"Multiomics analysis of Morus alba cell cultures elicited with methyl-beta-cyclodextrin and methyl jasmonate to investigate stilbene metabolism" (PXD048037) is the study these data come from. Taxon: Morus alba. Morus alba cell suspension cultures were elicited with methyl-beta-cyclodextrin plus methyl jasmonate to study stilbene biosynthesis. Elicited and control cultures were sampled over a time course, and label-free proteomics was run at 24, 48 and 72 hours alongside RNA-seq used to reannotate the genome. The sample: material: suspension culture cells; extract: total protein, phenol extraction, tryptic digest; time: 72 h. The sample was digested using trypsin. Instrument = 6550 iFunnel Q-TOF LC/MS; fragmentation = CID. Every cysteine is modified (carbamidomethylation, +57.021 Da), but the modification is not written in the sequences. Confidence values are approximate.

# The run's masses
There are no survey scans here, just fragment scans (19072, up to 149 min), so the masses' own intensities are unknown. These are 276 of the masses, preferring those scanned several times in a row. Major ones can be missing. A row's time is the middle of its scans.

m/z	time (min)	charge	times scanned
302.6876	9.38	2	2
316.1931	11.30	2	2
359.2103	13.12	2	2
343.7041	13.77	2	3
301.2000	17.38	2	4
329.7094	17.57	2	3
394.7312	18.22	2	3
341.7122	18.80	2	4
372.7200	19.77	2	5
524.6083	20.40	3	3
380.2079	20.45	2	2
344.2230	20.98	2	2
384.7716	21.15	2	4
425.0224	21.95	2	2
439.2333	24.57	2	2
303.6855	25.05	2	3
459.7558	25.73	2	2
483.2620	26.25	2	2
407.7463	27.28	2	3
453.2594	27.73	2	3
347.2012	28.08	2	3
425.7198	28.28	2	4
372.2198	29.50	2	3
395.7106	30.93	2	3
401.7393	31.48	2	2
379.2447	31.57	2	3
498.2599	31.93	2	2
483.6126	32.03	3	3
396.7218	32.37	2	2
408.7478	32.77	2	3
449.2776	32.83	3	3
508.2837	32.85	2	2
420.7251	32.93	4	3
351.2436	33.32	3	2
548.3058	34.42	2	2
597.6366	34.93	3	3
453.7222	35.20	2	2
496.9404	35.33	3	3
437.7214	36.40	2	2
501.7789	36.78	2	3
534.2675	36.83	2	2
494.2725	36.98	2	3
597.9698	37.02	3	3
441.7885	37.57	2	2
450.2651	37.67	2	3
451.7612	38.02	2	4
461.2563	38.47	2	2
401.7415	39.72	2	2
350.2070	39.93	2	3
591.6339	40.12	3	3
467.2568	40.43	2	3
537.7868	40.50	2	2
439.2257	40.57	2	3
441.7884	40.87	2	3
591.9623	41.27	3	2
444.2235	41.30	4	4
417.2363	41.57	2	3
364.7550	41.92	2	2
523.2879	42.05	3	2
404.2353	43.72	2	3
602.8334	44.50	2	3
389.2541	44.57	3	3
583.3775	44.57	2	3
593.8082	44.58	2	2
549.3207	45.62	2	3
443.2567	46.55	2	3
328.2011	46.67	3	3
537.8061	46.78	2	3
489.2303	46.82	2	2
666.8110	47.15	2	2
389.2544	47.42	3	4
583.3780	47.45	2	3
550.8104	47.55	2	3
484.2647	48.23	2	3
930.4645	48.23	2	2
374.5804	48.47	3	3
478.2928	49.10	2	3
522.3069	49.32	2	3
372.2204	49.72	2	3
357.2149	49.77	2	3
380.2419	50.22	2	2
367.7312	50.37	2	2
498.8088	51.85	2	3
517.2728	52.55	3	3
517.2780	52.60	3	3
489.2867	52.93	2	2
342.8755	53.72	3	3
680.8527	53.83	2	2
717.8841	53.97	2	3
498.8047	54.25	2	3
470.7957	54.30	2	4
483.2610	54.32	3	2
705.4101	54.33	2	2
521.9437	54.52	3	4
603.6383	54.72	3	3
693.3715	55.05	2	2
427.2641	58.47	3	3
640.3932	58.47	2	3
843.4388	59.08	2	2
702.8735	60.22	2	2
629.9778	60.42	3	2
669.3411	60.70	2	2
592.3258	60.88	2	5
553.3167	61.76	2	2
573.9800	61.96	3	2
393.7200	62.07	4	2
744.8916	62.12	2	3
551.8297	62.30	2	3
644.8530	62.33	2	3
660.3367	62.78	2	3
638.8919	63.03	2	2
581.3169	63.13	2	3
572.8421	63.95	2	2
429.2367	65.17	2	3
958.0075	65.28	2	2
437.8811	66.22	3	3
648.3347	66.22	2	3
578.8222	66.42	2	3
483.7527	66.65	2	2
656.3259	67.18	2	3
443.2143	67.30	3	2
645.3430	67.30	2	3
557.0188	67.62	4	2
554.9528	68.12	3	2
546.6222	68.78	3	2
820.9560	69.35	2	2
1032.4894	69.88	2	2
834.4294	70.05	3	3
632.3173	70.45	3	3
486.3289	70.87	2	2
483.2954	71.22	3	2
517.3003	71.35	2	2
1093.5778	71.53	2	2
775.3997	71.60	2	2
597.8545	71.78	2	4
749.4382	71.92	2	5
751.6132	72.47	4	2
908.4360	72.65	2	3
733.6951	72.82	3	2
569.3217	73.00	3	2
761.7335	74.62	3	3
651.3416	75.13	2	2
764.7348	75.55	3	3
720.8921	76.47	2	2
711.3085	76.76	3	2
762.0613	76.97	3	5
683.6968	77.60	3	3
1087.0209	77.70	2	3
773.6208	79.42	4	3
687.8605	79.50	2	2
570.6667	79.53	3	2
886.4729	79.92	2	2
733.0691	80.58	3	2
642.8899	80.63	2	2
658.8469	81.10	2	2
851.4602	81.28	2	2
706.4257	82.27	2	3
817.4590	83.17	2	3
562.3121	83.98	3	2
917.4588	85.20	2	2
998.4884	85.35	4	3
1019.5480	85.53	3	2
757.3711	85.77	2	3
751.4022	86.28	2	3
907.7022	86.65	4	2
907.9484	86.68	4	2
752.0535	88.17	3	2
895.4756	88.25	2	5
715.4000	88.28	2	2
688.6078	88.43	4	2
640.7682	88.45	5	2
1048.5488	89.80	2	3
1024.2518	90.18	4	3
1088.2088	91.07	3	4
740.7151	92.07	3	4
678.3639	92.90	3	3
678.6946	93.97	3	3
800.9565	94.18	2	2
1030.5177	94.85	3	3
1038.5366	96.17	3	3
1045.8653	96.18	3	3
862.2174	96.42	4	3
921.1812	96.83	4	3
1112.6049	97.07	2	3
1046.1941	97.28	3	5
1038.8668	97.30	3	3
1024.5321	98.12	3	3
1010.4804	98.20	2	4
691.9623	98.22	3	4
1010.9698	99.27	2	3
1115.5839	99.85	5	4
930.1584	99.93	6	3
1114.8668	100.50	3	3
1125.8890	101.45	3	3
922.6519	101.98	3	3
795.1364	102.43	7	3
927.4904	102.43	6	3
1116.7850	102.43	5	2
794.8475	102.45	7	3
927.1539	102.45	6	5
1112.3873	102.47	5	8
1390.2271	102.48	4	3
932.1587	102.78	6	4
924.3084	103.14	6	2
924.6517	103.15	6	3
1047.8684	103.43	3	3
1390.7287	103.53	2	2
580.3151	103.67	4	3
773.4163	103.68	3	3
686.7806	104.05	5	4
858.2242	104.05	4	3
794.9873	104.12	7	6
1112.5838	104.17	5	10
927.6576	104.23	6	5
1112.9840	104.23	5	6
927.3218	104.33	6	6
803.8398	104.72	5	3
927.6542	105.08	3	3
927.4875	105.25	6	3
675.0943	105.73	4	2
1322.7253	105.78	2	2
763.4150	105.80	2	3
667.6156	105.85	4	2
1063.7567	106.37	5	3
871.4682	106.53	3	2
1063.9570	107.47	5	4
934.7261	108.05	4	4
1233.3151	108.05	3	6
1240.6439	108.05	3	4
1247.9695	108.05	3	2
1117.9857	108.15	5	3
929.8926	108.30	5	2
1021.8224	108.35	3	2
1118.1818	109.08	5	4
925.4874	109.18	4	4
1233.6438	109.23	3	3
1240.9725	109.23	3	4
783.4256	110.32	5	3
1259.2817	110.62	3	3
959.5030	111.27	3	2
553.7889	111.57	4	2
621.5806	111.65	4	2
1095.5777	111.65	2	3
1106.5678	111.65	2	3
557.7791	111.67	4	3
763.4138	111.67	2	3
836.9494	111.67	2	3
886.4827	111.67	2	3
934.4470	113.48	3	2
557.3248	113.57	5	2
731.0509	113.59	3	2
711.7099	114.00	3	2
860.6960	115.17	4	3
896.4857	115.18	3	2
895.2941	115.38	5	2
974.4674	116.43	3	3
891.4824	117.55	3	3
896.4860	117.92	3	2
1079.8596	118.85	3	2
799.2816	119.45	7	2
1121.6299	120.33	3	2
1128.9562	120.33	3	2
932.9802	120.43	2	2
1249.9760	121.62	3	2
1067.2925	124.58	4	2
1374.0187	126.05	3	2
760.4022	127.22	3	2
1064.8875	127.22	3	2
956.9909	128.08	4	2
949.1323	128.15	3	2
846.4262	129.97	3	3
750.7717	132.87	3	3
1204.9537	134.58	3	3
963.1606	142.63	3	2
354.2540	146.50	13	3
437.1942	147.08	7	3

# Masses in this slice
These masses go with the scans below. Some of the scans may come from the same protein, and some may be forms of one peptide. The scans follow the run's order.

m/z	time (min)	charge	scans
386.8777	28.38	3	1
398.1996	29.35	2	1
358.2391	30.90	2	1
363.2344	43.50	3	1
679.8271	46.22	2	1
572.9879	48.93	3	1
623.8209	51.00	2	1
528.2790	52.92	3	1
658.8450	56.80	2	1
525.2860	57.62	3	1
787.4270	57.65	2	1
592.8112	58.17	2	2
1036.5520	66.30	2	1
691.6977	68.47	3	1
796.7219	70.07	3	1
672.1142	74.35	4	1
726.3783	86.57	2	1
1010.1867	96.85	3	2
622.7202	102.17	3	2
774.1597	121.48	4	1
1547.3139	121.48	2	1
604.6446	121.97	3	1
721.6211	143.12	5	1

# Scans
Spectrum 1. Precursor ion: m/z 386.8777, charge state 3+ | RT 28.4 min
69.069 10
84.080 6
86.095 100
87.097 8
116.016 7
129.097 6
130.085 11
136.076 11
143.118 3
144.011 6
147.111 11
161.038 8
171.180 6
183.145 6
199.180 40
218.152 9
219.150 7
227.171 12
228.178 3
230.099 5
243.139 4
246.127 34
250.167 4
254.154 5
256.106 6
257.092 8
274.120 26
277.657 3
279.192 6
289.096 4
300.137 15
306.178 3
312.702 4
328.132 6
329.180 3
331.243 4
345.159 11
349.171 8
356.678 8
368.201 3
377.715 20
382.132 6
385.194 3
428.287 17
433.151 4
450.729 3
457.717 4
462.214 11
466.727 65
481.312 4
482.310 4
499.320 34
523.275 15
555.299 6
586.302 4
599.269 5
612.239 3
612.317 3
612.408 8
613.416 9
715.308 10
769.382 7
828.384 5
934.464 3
Annotation: {"Imm-K-NH3": 84.080, "Imm-L/I": 86.095, "Imm-L/I 13C": 87.097, "y1-NH3": 130.085, "Imm-Y": 136.076, "y1": 147.111, "a2": 199.180, "y2": 218.152, "b2": 227.171, "y5²⁺": 300.137, "y3-H2O": 329.180, "y6²⁺": 356.678, "int. HDE": 382.132, "y7²⁺": 385.194, "y8-H2O²⁺": 457.717, "y4": 462.214, "y8²⁺": 466.727, "y9²⁺": 523.275, "y5": 599.269, "y7": 769.382}
Matches:
1. IIYGIHDEAK - 99%
From: Proteasome subunit alpha type (L484_013680, W9QQK4, Morus notabilis)

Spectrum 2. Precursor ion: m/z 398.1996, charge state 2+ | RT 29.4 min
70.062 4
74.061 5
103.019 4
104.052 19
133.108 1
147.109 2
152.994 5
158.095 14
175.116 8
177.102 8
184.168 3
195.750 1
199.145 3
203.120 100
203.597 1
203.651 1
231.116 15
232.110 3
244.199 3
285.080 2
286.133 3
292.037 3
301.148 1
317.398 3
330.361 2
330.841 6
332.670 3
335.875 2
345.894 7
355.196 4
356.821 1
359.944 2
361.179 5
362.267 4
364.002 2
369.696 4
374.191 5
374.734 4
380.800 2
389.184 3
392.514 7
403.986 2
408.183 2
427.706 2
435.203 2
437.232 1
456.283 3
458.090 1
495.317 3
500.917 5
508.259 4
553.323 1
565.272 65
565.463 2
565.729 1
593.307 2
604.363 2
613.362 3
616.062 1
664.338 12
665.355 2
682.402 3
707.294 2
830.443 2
Annotation: nothing assigned
Matches: unassigned

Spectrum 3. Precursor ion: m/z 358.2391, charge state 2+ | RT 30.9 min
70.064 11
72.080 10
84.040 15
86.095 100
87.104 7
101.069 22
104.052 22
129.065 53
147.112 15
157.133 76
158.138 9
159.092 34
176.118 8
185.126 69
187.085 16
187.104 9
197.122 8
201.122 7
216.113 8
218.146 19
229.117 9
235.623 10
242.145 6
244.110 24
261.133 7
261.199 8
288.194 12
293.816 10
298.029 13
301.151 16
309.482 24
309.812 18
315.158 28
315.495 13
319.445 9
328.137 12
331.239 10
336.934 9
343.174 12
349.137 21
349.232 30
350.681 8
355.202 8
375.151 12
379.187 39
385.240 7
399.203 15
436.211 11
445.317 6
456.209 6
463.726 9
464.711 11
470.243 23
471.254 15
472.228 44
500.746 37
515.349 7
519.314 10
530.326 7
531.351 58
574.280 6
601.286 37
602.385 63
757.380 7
Annotation: {"Imm-L/I": 86.095, "y1": 147.112, "a2": 157.133, "b2": 185.126, "y2-NH3": 201.122, "y2": 218.146, "y3": 331.239, "prec-H2O²⁺": 349.232, "b4": 385.240, "y5": 531.351, "y6": 602.385}
Matches:
1. LASIIAK - 50%
From: 60S ribosomal protein L13a-4 (L484_021592, W9RXW8, Morus notabilis), if the peptide is right

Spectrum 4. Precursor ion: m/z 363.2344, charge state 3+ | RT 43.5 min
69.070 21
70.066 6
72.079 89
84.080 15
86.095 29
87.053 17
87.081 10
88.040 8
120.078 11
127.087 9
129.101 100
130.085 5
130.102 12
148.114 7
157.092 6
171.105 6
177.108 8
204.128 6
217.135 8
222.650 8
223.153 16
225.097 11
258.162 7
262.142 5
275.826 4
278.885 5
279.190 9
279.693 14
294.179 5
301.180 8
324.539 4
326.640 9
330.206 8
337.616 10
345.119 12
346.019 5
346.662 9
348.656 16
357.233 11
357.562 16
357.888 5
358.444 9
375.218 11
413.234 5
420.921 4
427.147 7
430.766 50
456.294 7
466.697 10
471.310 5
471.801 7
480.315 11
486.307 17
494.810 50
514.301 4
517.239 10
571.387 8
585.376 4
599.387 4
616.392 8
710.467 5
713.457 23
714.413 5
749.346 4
Annotation: {"Imm-P": 70.066, "Imm-V": 72.079, "Imm-K-NH3": 84.080, "Imm-L/I": 86.095, "Imm-D": 88.040, "Imm-F": 120.078, "y1-H2O": 129.101, "y1-NH3": 130.085, "y1-H2O 13C": 130.102, "y2": 262.142, "y8³⁺": 330.206, "b6²⁺": 357.233, "prec-NH3³⁺": 357.562, "y3": 375.218, "y7²⁺": 430.766, "y8-NH3²⁺": 486.307, "y8²⁺": 494.810, "b5": 585.376, "y5-NH3": 599.387, "y5": 616.392, "b6": 713.457}
Matches:
1. VKFPIKLDK - 99%
From: Polyphenol oxidase (L484_012127, W9S222, Morus notabilis)

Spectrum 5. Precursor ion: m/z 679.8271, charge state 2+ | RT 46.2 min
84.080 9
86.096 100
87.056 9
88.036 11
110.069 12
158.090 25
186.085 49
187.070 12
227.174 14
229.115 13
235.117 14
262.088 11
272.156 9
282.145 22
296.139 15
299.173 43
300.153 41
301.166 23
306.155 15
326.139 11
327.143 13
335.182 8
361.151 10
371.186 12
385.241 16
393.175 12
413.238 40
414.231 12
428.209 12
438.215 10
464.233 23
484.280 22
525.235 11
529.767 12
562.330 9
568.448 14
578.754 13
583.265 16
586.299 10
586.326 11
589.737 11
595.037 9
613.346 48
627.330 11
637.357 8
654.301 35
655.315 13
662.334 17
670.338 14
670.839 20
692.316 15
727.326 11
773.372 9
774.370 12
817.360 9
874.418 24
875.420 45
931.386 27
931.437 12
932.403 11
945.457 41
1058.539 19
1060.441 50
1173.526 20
Annotation: nothing assigned
Matches: no reliable match

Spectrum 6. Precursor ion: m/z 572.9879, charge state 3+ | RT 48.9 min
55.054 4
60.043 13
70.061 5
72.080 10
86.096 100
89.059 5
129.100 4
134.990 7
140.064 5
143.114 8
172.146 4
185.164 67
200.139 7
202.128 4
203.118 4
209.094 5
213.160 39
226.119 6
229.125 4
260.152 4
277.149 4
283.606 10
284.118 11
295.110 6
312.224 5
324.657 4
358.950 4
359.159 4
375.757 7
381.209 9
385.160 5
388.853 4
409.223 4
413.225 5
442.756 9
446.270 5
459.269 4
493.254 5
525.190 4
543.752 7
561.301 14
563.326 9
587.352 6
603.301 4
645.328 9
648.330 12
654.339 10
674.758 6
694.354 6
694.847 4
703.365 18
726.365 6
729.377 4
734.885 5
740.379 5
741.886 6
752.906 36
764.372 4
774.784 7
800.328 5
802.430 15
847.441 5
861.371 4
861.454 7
Annotation: {"Imm-S": 60.043, "Imm-V": 72.080, "Imm-L/I": 86.096, "a2": 185.164, "b2": 213.160, "y2-NH3": 229.125, "b3": 312.224, "y7²⁺": 381.209, "y4": 446.270, "y5": 561.301, "y12-NH3²⁺": 645.328, "y6": 648.330, "y13-H2O²⁺": 694.354, "y13-NH3²⁺": 694.847, "y13²⁺": 703.365, "y14²⁺": 752.906, "y15²⁺": 802.430}
Matches:
1. IVVVDKNTSLSDLSAR - 90%
From: PB1 domain-containing protein (L484_017330, W9RRN1, Morus notabilis)

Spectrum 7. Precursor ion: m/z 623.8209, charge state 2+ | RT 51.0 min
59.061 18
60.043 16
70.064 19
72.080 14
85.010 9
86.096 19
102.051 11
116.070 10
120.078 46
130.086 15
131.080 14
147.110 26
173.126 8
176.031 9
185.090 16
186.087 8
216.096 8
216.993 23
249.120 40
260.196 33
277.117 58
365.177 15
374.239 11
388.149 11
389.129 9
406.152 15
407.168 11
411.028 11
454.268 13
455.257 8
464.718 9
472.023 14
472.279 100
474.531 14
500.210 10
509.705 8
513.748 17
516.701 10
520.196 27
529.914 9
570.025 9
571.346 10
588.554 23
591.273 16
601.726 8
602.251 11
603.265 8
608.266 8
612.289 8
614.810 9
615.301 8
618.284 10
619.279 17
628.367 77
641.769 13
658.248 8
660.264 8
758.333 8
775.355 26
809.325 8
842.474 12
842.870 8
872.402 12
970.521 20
Annotation: {"Imm-P": 70.064, "Imm-V": 72.080, "Imm-L/I": 86.096, "Imm-F": 120.078, "y1-NH3": 130.086, "y1": 147.110, "a2": 249.120, "y2": 260.196, "b2": 277.117, "b3-H2O": 388.149, "y4-H2O": 454.268, "y4-NH3": 455.257, "y4": 472.279, "b4": 520.196, "y5": 571.346, "a5": 591.273, "b5-NH3": 602.251, "prec-H2O²⁺": 614.810, "prec-NH3²⁺": 615.301, "b5": 619.279, "y6": 628.367, "b7-NH3": 758.333, "b7": 775.355, "b8": 872.402, "y9": 970.521}
Matches:
1. FEENVGVPDLK - 99%
From: Quinone oxidoreductase-like protein (L484_020498, W9SPT9, Morus notabilis)

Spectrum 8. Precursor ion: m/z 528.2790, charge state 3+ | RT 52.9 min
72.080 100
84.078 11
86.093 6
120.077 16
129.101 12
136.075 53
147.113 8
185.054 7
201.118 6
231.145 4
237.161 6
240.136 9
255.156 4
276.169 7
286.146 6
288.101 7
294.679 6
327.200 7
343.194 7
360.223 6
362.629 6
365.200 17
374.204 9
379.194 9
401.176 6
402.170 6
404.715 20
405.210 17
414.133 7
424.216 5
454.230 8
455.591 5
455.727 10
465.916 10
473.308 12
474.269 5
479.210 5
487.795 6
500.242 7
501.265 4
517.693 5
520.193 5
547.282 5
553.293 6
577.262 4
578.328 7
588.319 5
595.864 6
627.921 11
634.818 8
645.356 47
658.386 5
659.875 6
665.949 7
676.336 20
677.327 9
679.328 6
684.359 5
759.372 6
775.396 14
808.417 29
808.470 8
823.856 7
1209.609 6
Annotation: {"Imm-V": 72.080, "y1-H2O": 129.101, "Imm-Y": 136.075, "y1": 147.113, "y4²⁺": 237.161, "b2": 276.169, "int. INV": 327.200, "y3-NH3": 343.194, "y3": 360.223, "b7-H2O²⁺": 379.194, "y7²⁺": 404.715, "y4": 473.308, "b5": 547.282, "y6": 645.356, "b6": 676.336, "b7": 775.396, "y7": 808.417}
Matches:
1. FKVGDEVYGDINVK - 99%
From: a variant or close relative of Quinone oxidoreductase-like protein (L484_020498, W9SPT9, Morus notabilis)

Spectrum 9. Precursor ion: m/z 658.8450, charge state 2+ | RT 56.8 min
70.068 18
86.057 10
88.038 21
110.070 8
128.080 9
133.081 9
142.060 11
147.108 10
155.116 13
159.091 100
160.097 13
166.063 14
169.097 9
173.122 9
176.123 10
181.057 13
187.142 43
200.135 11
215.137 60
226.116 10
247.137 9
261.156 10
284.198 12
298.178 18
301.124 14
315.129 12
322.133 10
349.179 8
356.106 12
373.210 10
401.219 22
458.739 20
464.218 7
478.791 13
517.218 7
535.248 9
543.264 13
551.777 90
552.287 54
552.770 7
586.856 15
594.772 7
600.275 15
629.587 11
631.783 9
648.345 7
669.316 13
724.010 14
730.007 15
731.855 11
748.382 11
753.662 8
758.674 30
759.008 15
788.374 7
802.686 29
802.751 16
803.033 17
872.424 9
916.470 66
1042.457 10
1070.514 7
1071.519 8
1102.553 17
Annotation: {"Imm-D": 88.038, "Imm-W": 159.091, "int. PA": 169.097, "a2": 187.142, "b2": 215.137, "y2": 261.156, "int. TLTG": 373.210, "b3": 401.219, "y9²⁺": 458.739, "y5-NH3": 517.218, "y10-NH3²⁺": 543.264, "y10²⁺": 551.777, "y7": 748.382, "y9": 916.470, "y10": 1102.553}
Matches:
1. TIWPATLTGDNK - 85%
From: Thaumatin-like protein (L484_022592, W9RGH5, Morus notabilis)

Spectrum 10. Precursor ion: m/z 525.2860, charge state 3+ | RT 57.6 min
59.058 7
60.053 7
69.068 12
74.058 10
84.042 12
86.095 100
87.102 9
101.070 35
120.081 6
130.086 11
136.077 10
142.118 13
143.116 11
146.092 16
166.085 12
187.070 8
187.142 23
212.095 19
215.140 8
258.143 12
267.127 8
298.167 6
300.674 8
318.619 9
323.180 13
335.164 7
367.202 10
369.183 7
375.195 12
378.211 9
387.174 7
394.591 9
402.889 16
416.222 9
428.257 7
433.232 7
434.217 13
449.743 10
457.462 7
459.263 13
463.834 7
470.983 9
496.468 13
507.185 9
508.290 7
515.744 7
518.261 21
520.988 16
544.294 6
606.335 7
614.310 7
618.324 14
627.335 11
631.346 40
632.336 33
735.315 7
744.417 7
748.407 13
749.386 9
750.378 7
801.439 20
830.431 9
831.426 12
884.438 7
Annotation: {"Imm-L/I": 86.095, "Imm-Q": 101.070, "y1-NH3": 130.086, "a2": 187.142, "b2": 215.140, "y2-NH3": 258.143, "y5": 518.261, "b5": 544.294, "y6-NH3": 614.310, "b6-H2O": 627.335, "y6": 631.346, "y8": 801.439, "b8": 830.431}
Matches:
1. ITSELTQGILDAGQK - 90%
From: glutamate-1-semialdehyde 2,1-aminomutase (L484_008822, W9R5H4, Morus notabilis)

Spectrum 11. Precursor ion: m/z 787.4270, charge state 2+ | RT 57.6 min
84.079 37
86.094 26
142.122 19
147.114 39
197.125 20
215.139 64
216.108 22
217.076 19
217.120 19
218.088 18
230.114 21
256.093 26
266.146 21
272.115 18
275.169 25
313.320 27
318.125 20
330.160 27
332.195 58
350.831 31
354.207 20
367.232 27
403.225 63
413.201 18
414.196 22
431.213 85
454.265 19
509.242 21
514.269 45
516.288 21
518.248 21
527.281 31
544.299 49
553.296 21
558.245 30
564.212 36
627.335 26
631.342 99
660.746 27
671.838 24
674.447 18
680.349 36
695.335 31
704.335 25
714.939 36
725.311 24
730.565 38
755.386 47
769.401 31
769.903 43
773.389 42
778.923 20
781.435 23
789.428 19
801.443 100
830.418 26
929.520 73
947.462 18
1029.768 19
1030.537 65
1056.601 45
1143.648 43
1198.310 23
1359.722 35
The same neutral mass as scan 10, in a different charge state and at about the same time. Shared peaks include that scan's b2, b5, b8, y5, y6 and y8.
Annotation: {"Imm-K-NH3": 84.079, "Imm-L/I": 86.094, "y1": 147.114, "b2-H2O": 197.125, "b2": 215.139, "int. TQ": 230.114, "y2": 275.169, "y3": 332.195, "y4": 403.225, "b4-H2O": 413.201, "b4": 431.213, "y5": 518.248, "b5": 544.299, "b6-H2O": 627.335, "y6": 631.342, "y13-NH3²⁺": 671.838, "y13²⁺": 680.349, "b7-H2O": 755.386, "b7": 773.389, "prec-NH3²⁺": 778.923, "y8": 801.443, "b8": 830.418, "y9": 929.520, "y10": 1030.537, "b10": 1056.601, "y11": 1143.648, "y13": 1359.722}
Matches:
1. ITSELTQGILDAGQK - 99%
From: glutamate-1-semialdehyde 2,1-aminomutase (L484_008822, W9R5H4, Morus notabilis)

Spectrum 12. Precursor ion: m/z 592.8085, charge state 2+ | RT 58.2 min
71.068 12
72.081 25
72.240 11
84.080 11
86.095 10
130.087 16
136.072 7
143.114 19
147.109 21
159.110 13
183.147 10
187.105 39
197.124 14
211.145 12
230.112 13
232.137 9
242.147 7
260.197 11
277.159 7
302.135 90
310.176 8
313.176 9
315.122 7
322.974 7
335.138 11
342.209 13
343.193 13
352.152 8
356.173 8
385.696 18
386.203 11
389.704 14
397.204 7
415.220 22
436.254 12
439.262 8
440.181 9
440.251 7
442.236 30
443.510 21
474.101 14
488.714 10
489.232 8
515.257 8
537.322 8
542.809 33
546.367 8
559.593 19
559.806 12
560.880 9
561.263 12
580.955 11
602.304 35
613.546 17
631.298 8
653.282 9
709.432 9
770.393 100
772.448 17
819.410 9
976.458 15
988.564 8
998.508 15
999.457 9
Annotation: {"Imm-V": 72.081, "Imm-L/I": 86.095, "a2": 159.110, "int. LP-CO": 183.147, "b2": 187.105, "int. LP": 211.145, "y2": 232.137, "b3": 302.135, "y7²⁺": 385.696, "b4-H2O": 397.204, "b4": 415.220, "y8²⁺": 442.236, "y5": 602.304, "y7": 770.393, "y9": 998.508}
Matches:
1. SVDLPAPWSGR - 99%
From: Thaumatin-like protein (L484_022592, W9RGH5, Morus notabilis)

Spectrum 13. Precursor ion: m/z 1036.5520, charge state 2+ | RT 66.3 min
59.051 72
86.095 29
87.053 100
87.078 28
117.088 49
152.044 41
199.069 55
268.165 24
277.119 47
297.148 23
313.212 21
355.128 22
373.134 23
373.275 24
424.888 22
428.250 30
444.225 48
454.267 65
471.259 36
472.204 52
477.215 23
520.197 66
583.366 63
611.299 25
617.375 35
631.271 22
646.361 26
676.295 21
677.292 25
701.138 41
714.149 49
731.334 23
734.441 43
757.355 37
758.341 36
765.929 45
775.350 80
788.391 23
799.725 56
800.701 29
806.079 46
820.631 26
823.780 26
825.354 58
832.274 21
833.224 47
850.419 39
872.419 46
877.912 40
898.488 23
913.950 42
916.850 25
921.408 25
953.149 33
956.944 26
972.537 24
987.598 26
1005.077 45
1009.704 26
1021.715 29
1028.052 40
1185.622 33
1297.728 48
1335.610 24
Relative to scan 7, the neutral mass is about 825.46 Da heavier. The peaks in common include scan 7's b2, b4, b7 and b8. Moved by the same mass: scan 7's y4 to 1297.728 (y11 here).
Annotation: {"Imm-L/I": 86.095, "Imm-N": 87.053, "b2": 277.119, "int. EEN": 373.134, "y3": 373.275, "int. PDLK": 454.267, "int. EENV": 472.204, "b4": 520.197, "y5-NH3": 583.366, "b6": 676.295, "b7-H2O": 757.355, "b7-NH3": 758.341, "b7": 775.350, "b15²⁺": 850.419, "b8": 872.419, "y16²⁺": 898.488, "prec-NH3²⁺": 1028.052, "y11": 1297.728}
Matches:
1. FEENVGVPDLKEDQVLIK - 90%
From: Quinone oxidoreductase-like protein (L484_020498, W9SPT9, Morus notabilis)

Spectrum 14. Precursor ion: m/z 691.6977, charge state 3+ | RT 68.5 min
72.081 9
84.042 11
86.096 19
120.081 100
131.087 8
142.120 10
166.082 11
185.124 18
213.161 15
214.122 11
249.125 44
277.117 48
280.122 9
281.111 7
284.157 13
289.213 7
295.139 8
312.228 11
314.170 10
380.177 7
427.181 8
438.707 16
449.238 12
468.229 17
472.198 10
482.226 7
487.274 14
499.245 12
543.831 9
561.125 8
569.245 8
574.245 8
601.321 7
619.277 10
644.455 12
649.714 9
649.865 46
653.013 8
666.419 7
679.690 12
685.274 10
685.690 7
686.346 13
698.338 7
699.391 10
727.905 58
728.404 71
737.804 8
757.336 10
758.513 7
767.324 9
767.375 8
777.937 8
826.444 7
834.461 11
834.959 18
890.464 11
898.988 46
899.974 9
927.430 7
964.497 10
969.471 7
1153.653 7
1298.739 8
Relative to scan 13, the neutral mass is about 0.98 Da heavier. The peaks in common include that scan's b2. Moved by the same mass, divided by the ion's charge: scan 13's y11 to 1298.739, y16²⁺ to 898.988.
Annotation: {"Imm-V": 72.081, "Imm-L/I": 86.096, "Imm-F": 120.081, "int. VL": 213.161, "a2": 249.125, "b2": 277.117, "y8²⁺": 487.274, "y9²⁺": 543.831, "b5": 619.277, "y11²⁺": 649.865, "prec-H2O³⁺": 685.690, "int. PDLKED": 698.338, "y12²⁺": 699.391, "y13²⁺": 727.905, "y13²⁺ 13C": 728.404, "y15²⁺": 834.461, "y15²⁺ 13C": 834.959, "y16-NH3²⁺": 890.464, "y16²⁺": 898.988, "y11": 1298.739}
Matches:
1. FEENVGVPDLKEDQ[Deamidated]VLIK - 55%
From: Quinone oxidoreductase-like protein (L484_020498, W9SPT9, Morus notabilis), if the peptide is right

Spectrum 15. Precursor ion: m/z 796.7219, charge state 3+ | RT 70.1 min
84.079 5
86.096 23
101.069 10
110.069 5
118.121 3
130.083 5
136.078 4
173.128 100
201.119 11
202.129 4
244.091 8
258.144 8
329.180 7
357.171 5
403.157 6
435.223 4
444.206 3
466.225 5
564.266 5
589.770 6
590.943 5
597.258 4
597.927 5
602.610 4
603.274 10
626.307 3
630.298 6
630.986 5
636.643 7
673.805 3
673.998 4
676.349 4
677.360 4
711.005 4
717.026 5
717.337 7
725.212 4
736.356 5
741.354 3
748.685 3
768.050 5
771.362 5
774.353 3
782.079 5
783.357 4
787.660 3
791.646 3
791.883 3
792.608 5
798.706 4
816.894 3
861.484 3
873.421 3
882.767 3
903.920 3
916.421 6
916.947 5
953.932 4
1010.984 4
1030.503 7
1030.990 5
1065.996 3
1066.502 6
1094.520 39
Annotation: {"Imm-L/I": 86.096, "Imm-Y": 136.078, "a2": 173.128, "int. EN": 244.091, "b3": 258.144, "b4": 329.180, "b5": 444.206, "b7-H2O": 626.307, "y18³⁺": 711.005, "y6-NH3": 717.337, "y15²⁺": 916.421, "y17²⁺": 1030.503, "y18²⁺": 1065.996, "y18²⁺ 13C": 1066.502, "y19²⁺": 1094.520}
Matches:
1. SLGADLSIDYTKENFEELSEK - 90%
From: Quinone oxidoreductase-like protein (L484_020498, W9SPT9, Morus notabilis)

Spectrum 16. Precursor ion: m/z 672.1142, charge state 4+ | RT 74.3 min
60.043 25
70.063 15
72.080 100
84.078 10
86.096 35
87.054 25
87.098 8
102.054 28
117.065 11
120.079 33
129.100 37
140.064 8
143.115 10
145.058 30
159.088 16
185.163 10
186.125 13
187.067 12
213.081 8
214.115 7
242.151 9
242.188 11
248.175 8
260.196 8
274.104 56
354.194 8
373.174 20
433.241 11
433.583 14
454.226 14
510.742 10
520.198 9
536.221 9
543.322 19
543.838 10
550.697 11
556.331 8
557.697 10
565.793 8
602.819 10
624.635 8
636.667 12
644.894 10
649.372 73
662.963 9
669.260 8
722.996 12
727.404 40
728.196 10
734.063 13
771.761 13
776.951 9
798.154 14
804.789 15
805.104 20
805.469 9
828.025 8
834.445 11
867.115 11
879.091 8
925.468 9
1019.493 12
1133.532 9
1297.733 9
Annotation: {"a1": 60.043, "Imm-P": 70.063, "Imm-V": 72.080, "Imm-L/I": 86.096, "Imm-N": 87.054, "Imm-L/I 13C": 87.098, "Imm-E": 102.054, "a2": 117.065, "Imm-F": 120.079, "y1-H2O": 129.100, "b2": 145.058, "y2": 260.196, "b3": 274.104, "b4": 373.174, "int. FEEN": 520.198, "y9²⁺": 543.322, "y11²⁺": 649.372, "y13²⁺": 727.404, "y19³⁺": 734.063, "y20³⁺": 771.761, "y14²⁺": 776.951, "y21³⁺": 804.789, "b9": 1019.493, "b10": 1133.532, "y11": 1297.733}
Matches:
1. SGEVLKFEENVGVPDLKEDQVLIK - 90%
From: Quinone oxidoreductase-like protein (L484_020498, W9SPT9, Morus notabilis)

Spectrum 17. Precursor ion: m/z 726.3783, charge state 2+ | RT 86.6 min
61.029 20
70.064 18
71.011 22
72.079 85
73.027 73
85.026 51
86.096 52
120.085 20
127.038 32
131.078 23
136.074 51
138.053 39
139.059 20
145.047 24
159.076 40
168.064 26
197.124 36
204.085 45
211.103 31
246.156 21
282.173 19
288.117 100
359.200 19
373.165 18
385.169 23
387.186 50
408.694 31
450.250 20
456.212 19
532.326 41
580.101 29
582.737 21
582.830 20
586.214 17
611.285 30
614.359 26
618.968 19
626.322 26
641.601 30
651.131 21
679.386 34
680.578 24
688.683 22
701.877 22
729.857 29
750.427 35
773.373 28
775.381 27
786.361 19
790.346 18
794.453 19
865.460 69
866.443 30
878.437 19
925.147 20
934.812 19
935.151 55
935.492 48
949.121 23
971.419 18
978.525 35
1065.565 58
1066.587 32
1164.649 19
Annotation: {"Imm-P": 70.064, "Imm-V": 72.079, "Imm-L/I": 86.096, "b2": 159.076, "b3": 288.117, "b4": 387.186, "b5-H2O": 456.212, "y4": 532.326, "y10²⁺": 582.830, "y5": 679.386, "y6": 750.427, "b8": 773.373, "y7": 865.460, "y8": 978.525, "y9": 1065.565, "y10": 1164.649}
Matches:
1. SAEVSIDAFPFLR - 99%
From: Putative carboxylesterase 2 (L484_003376, W9QXL6, Morus notabilis)

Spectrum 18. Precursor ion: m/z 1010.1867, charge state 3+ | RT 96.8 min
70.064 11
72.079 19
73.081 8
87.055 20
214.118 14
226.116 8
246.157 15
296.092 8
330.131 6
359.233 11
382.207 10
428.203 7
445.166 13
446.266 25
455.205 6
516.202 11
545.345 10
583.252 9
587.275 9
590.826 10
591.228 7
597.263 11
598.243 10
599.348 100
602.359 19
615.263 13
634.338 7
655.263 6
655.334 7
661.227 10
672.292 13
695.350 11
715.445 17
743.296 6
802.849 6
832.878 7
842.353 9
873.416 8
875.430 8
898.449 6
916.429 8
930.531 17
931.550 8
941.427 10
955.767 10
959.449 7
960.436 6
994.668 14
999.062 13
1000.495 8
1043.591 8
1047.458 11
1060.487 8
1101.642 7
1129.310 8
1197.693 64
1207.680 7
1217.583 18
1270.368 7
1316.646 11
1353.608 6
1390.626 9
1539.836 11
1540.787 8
Annotation: nothing assigned
Matches: none found

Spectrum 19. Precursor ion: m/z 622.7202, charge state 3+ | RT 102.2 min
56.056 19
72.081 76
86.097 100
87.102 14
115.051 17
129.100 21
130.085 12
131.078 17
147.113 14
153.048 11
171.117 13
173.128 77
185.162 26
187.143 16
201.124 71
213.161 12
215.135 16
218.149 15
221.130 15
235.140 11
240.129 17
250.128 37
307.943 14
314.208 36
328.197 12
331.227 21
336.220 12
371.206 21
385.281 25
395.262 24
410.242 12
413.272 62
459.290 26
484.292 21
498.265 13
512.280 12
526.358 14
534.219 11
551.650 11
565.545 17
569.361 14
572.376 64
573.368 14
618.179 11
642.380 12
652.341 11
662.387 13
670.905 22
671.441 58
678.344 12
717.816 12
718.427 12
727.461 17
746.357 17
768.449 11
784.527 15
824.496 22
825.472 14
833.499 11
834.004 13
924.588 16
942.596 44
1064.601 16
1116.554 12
Annotation: {"Imm-V": 72.081, "Imm-L/I": 86.097, "int. GG": 115.051, "y1-H2O": 129.100, "y1-NH3": 130.085, "y1": 147.113, "a2": 173.128, "int. LV-CO": 185.162, "b2": 201.124, "int. LV": 213.161, "y2": 218.149, "b3": 314.208, "y6²⁺": 336.220, "a4": 385.281, "b4-H2O": 395.262, "b4": 413.272, "y4": 459.290, "b5": 526.358, "y12-H2O²⁺": 569.361, "y5": 572.376, "y14²⁺": 642.380, "y15-NH3²⁺": 662.387, "y15²⁺": 670.905, "y6": 671.441, "y16-H2O²⁺": 718.427, "b9": 768.449, "y7": 784.527, "y18-H2O²⁺": 824.496, "b10": 825.472, "y9-H2O": 924.588, "y9": 942.596, "b13-H2O": 1064.601}
Matches:
1. SILVLGGAGGVGTLVIQLAK - 99%
From: Quinone oxidoreductase-like protein (L484_020498, W9SPT9, Morus notabilis)

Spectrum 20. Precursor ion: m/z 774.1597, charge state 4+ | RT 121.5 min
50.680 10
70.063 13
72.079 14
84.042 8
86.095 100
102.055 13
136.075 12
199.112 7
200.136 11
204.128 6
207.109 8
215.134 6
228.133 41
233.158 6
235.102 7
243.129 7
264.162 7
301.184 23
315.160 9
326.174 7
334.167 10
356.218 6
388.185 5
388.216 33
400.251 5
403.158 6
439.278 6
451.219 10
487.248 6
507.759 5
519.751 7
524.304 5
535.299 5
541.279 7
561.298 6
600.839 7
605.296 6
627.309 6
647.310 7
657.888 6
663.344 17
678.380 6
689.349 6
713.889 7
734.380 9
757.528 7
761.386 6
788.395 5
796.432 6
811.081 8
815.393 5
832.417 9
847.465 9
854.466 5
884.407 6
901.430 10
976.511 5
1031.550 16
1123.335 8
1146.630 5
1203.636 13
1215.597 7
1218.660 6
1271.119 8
Annotation: {"Imm-P": 70.063, "Imm-V": 72.079, "Imm-L/I": 86.095, "Imm-E": 102.055, "Imm-Y": 136.075, "a2": 200.136, "b2": 228.133, "y3": 301.184, "b3": 315.160, "int. LEL": 356.218, "y4": 388.216, "int. PLALE": 524.304, "b5": 561.298, "y6": 663.344, "y7": 734.380, "b7": 761.386, "b8-NH3": 815.393, "b8": 832.417, "y8": 847.465, "b9-H2O": 901.430, "y9": 976.511, "y20²⁺": 1031.550, "y11": 1146.630, "y12": 1203.636}
Matches:
1. NLSFVEAASLPLALETAYGGLELAQFSPGK - 90%
From: Quinone oxidoreductase-like protein (L484_020498, W9SPT9, Morus notabilis)

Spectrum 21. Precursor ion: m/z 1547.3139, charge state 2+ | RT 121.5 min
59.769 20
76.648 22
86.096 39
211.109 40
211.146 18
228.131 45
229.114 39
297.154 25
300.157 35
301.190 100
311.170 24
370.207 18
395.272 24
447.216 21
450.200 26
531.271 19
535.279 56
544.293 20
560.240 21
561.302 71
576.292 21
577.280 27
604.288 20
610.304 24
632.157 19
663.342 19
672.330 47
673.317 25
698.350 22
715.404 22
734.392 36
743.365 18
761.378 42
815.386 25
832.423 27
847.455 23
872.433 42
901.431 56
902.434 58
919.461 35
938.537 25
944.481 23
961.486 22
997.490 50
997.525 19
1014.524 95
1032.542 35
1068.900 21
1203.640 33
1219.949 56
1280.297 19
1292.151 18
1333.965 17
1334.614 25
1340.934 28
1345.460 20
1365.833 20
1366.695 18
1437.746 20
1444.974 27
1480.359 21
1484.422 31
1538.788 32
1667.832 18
The same neutral mass as scan 20, in a different charge state and at about the same time. Recurring here: that scan's b5, b7, b8, y3, y6, y7, y8 and y12.
Annotation: {"Imm-L/I": 86.096, "b2-NH3": 211.109, "int. LP": 211.146, "b2": 228.131, "b3-H2O": 297.154, "int. VEA": 300.157, "y3": 301.190, "y4-H2O": 370.207, "y5": 535.279, "b5": 561.302, "y6": 663.342, "b6-H2O": 672.330, "b6-NH3": 673.317, "y7": 734.392, "b7-H2O": 743.365, "b7": 761.378, "b8-NH3": 815.386, "b8": 832.423, "y8": 847.455, "b9-H2O": 901.431, "b9-NH3": 902.434, "b9": 919.461, "b10-H2O": 1014.524, "b10": 1032.542, "y12": 1203.640, "y13": 1366.695, "y14": 1437.746, "y15": 1538.788, "y16": 1667.832}
Matches:
1. NLSFVEAASLPLALETAYGGLELAQFSPGK - 99%
From: Quinone oxidoreductase-like protein (L484_020498, W9SPT9, Morus notabilis)

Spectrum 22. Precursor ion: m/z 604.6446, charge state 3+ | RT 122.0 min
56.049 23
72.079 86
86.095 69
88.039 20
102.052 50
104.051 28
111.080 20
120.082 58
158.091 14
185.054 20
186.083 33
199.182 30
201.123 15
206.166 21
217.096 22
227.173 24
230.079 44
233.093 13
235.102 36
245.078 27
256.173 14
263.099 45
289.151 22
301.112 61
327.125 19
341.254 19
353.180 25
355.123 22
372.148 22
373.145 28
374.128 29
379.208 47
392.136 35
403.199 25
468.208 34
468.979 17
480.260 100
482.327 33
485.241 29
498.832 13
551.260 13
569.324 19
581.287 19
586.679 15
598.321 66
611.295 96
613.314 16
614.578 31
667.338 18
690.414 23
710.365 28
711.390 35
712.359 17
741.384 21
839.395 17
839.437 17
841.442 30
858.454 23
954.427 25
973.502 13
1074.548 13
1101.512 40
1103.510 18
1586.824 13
Annotation: {"Imm-V": 72.079, "Imm-L/I": 86.095, "a1": 88.039, "Imm-M": 104.051, "Imm-F": 120.082, "y1-NH3": 158.091, "int. LL-CO": 199.182, "int. LL": 227.173, "b2": 230.079, "int. MT": 233.093, "int. DE": 245.078, "b3": 301.112, "b4-NH3": 355.123, "b4": 372.148, "y3": 379.208, "b5-NH3": 468.208, "y4": 480.260, "b5": 485.241, "y9²⁺": 551.260, "b6-NH3": 581.287, "b6": 598.321, "y5": 611.295, "y6": 710.365, "b7": 711.390, "y12-NH3²⁺": 712.359, "y7": 839.395, "b8-NH3": 841.442, "y8": 954.427, "b9": 973.502, "y9": 1101.512}
Matches:
1. DNAALLIFDEVMTGFR - 90%
From: glutamate-1-semialdehyde 2,1-aminomutase (L484_008822, W9R5H4, Morus notabilis)

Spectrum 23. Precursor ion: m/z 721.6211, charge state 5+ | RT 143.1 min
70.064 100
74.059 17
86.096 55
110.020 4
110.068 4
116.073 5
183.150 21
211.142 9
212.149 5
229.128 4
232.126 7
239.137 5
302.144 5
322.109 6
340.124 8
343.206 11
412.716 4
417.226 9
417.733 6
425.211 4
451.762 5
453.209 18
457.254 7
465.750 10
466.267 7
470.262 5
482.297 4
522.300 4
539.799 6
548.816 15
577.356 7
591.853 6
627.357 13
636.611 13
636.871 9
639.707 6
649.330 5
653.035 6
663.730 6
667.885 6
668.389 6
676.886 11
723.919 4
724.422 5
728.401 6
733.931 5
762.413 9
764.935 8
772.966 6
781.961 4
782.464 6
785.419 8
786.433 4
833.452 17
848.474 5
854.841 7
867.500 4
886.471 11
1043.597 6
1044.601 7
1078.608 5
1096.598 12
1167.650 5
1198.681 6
Annotation: {"Imm-P": 70.064, "Imm-T": 74.059, "Imm-L/I": 86.096, "int. IP-CO": 183.150, "int. IP": 211.142, "y4²⁺": 229.128, "b3-H2O": 322.109, "b3": 340.124, "y3": 343.206, "b8²⁺": 417.226, "a4": 425.211, "b4": 453.209, "y4": 457.254, "b9²⁺": 465.750, "int. PITGT": 470.262, "b10²⁺": 522.300, "y11-H2O²⁺": 539.799, "y11²⁺": 548.816, "y6": 627.357, "b6": 649.330, "y7": 728.401, "b7": 762.413, "b15²⁺": 764.935, "y8": 785.419, "b8": 833.452, "y9": 886.471, "b10": 1043.597, "b10 13C": 1044.601, "y11-H2O": 1078.608, "y11": 1096.598, "y23-NH3²⁺": 1167.650}
Matches:
1. DSHIPVLAPLPIGFAVFVVHLATIPITGTGINPAR - 90%
From: Aquaporin PIP2-7 (L484_008370, W9RXC2, Morus notabilis)

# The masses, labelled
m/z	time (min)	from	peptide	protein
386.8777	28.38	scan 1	IIYGIHDEAK	Proteasome subunit alpha type (W9QQK4)
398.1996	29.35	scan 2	not assigned	-
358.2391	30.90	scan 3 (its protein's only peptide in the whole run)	LASIIAK (only a guess)	60S ribosomal protein L13a-4 (W9RXW8), if the peptide is right (rests on one peptide)
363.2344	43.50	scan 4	VKFPIKLDK	Polyphenol oxidase (W9S222)
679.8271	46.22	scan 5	not assigned	-
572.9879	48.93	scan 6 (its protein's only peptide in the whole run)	IVVVDKNTSLSDLSAR	PB1 domain-containing protein (W9RRN1) (rests on one peptide)
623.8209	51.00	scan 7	FEENVGVPDLK	Quinone oxidoreductase-like protein (W9SPT9)
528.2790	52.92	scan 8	FKVGDEVYGDINVK	a variant or close relative of Quinone oxidoreductase-like protein (W9SPT9)
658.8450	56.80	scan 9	TIWPATLTGDNK	Thaumatin-like protein (W9RGH5)
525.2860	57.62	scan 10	ITSELTQGILDAGQK	glutamate-1-semialdehyde 2,1-aminomutase (W9R5H4)
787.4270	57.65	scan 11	ITSELTQGILDAGQK	glutamate-1-semialdehyde 2,1-aminomutase (W9R5H4)
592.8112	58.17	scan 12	SVDLPAPWSGR	Thaumatin-like protein (W9RGH5)
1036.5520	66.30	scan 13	FEENVGVPDLKEDQVLIK	Quinone oxidoreductase-like protein (W9SPT9)
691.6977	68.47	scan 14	FEENVGVPDLKEDQ[Deamidated]VLIK (uncertain)	Quinone oxidoreductase-like protein (W9SPT9), if the peptide is right
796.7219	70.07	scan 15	SLGADLSIDYTKENFEELSEK	Quinone oxidoreductase-like protein (W9SPT9)
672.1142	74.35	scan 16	SGEVLKFEENVGVPDLKEDQVLIK	Quinone oxidoreductase-like protein (W9SPT9)
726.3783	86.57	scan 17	SAEVSIDAFPFLR	Putative carboxylesterase 2 (W9QXL6)
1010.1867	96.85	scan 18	not assigned	-
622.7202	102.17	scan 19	SILVLGGAGGVGTLVIQLAK	Quinone oxidoreductase-like protein (W9SPT9)
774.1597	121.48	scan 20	NLSFVEAASLPLALETAYGGLELAQFSPGK	Quinone oxidoreductase-like protein (W9SPT9)
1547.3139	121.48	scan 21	NLSFVEAASLPLALETAYGGLELAQFSPGK	Quinone oxidoreductase-like protein (W9SPT9)
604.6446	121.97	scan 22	DNAALLIFDEVMTGFR	glutamate-1-semialdehyde 2,1-aminomutase (W9R5H4)
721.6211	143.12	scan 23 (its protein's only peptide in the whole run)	DSHIPVLAPLPIGFAVFVVHLATIPITGTGINPAR	Aquaporin PIP2-7 (W9RXC2) (rests on one peptide)

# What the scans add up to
- Scans 7, 8, 13, 15, 16, 19, 20 and 21: 7 peptides of Quinone oxidoreductase-like protein (L484_020498, W9SPT9, Morus notabilis) or of its close relatives. Scan 14 may belong here too.
- Scans 9 and 12: 2 peptides of Thaumatin-like protein (L484_022592, W9RGH5, Morus notabilis). These scans cover residues 34-45 and 62-72 of its 244 residues.
- Scans 10, 11 and 22: 2 peptides of glutamate-1-semialdehyde 2,1-aminomutase (L484_008822, W9R5H4, Morus notabilis). These scans cover residues 280-295 and 378-392 of its 476 residues.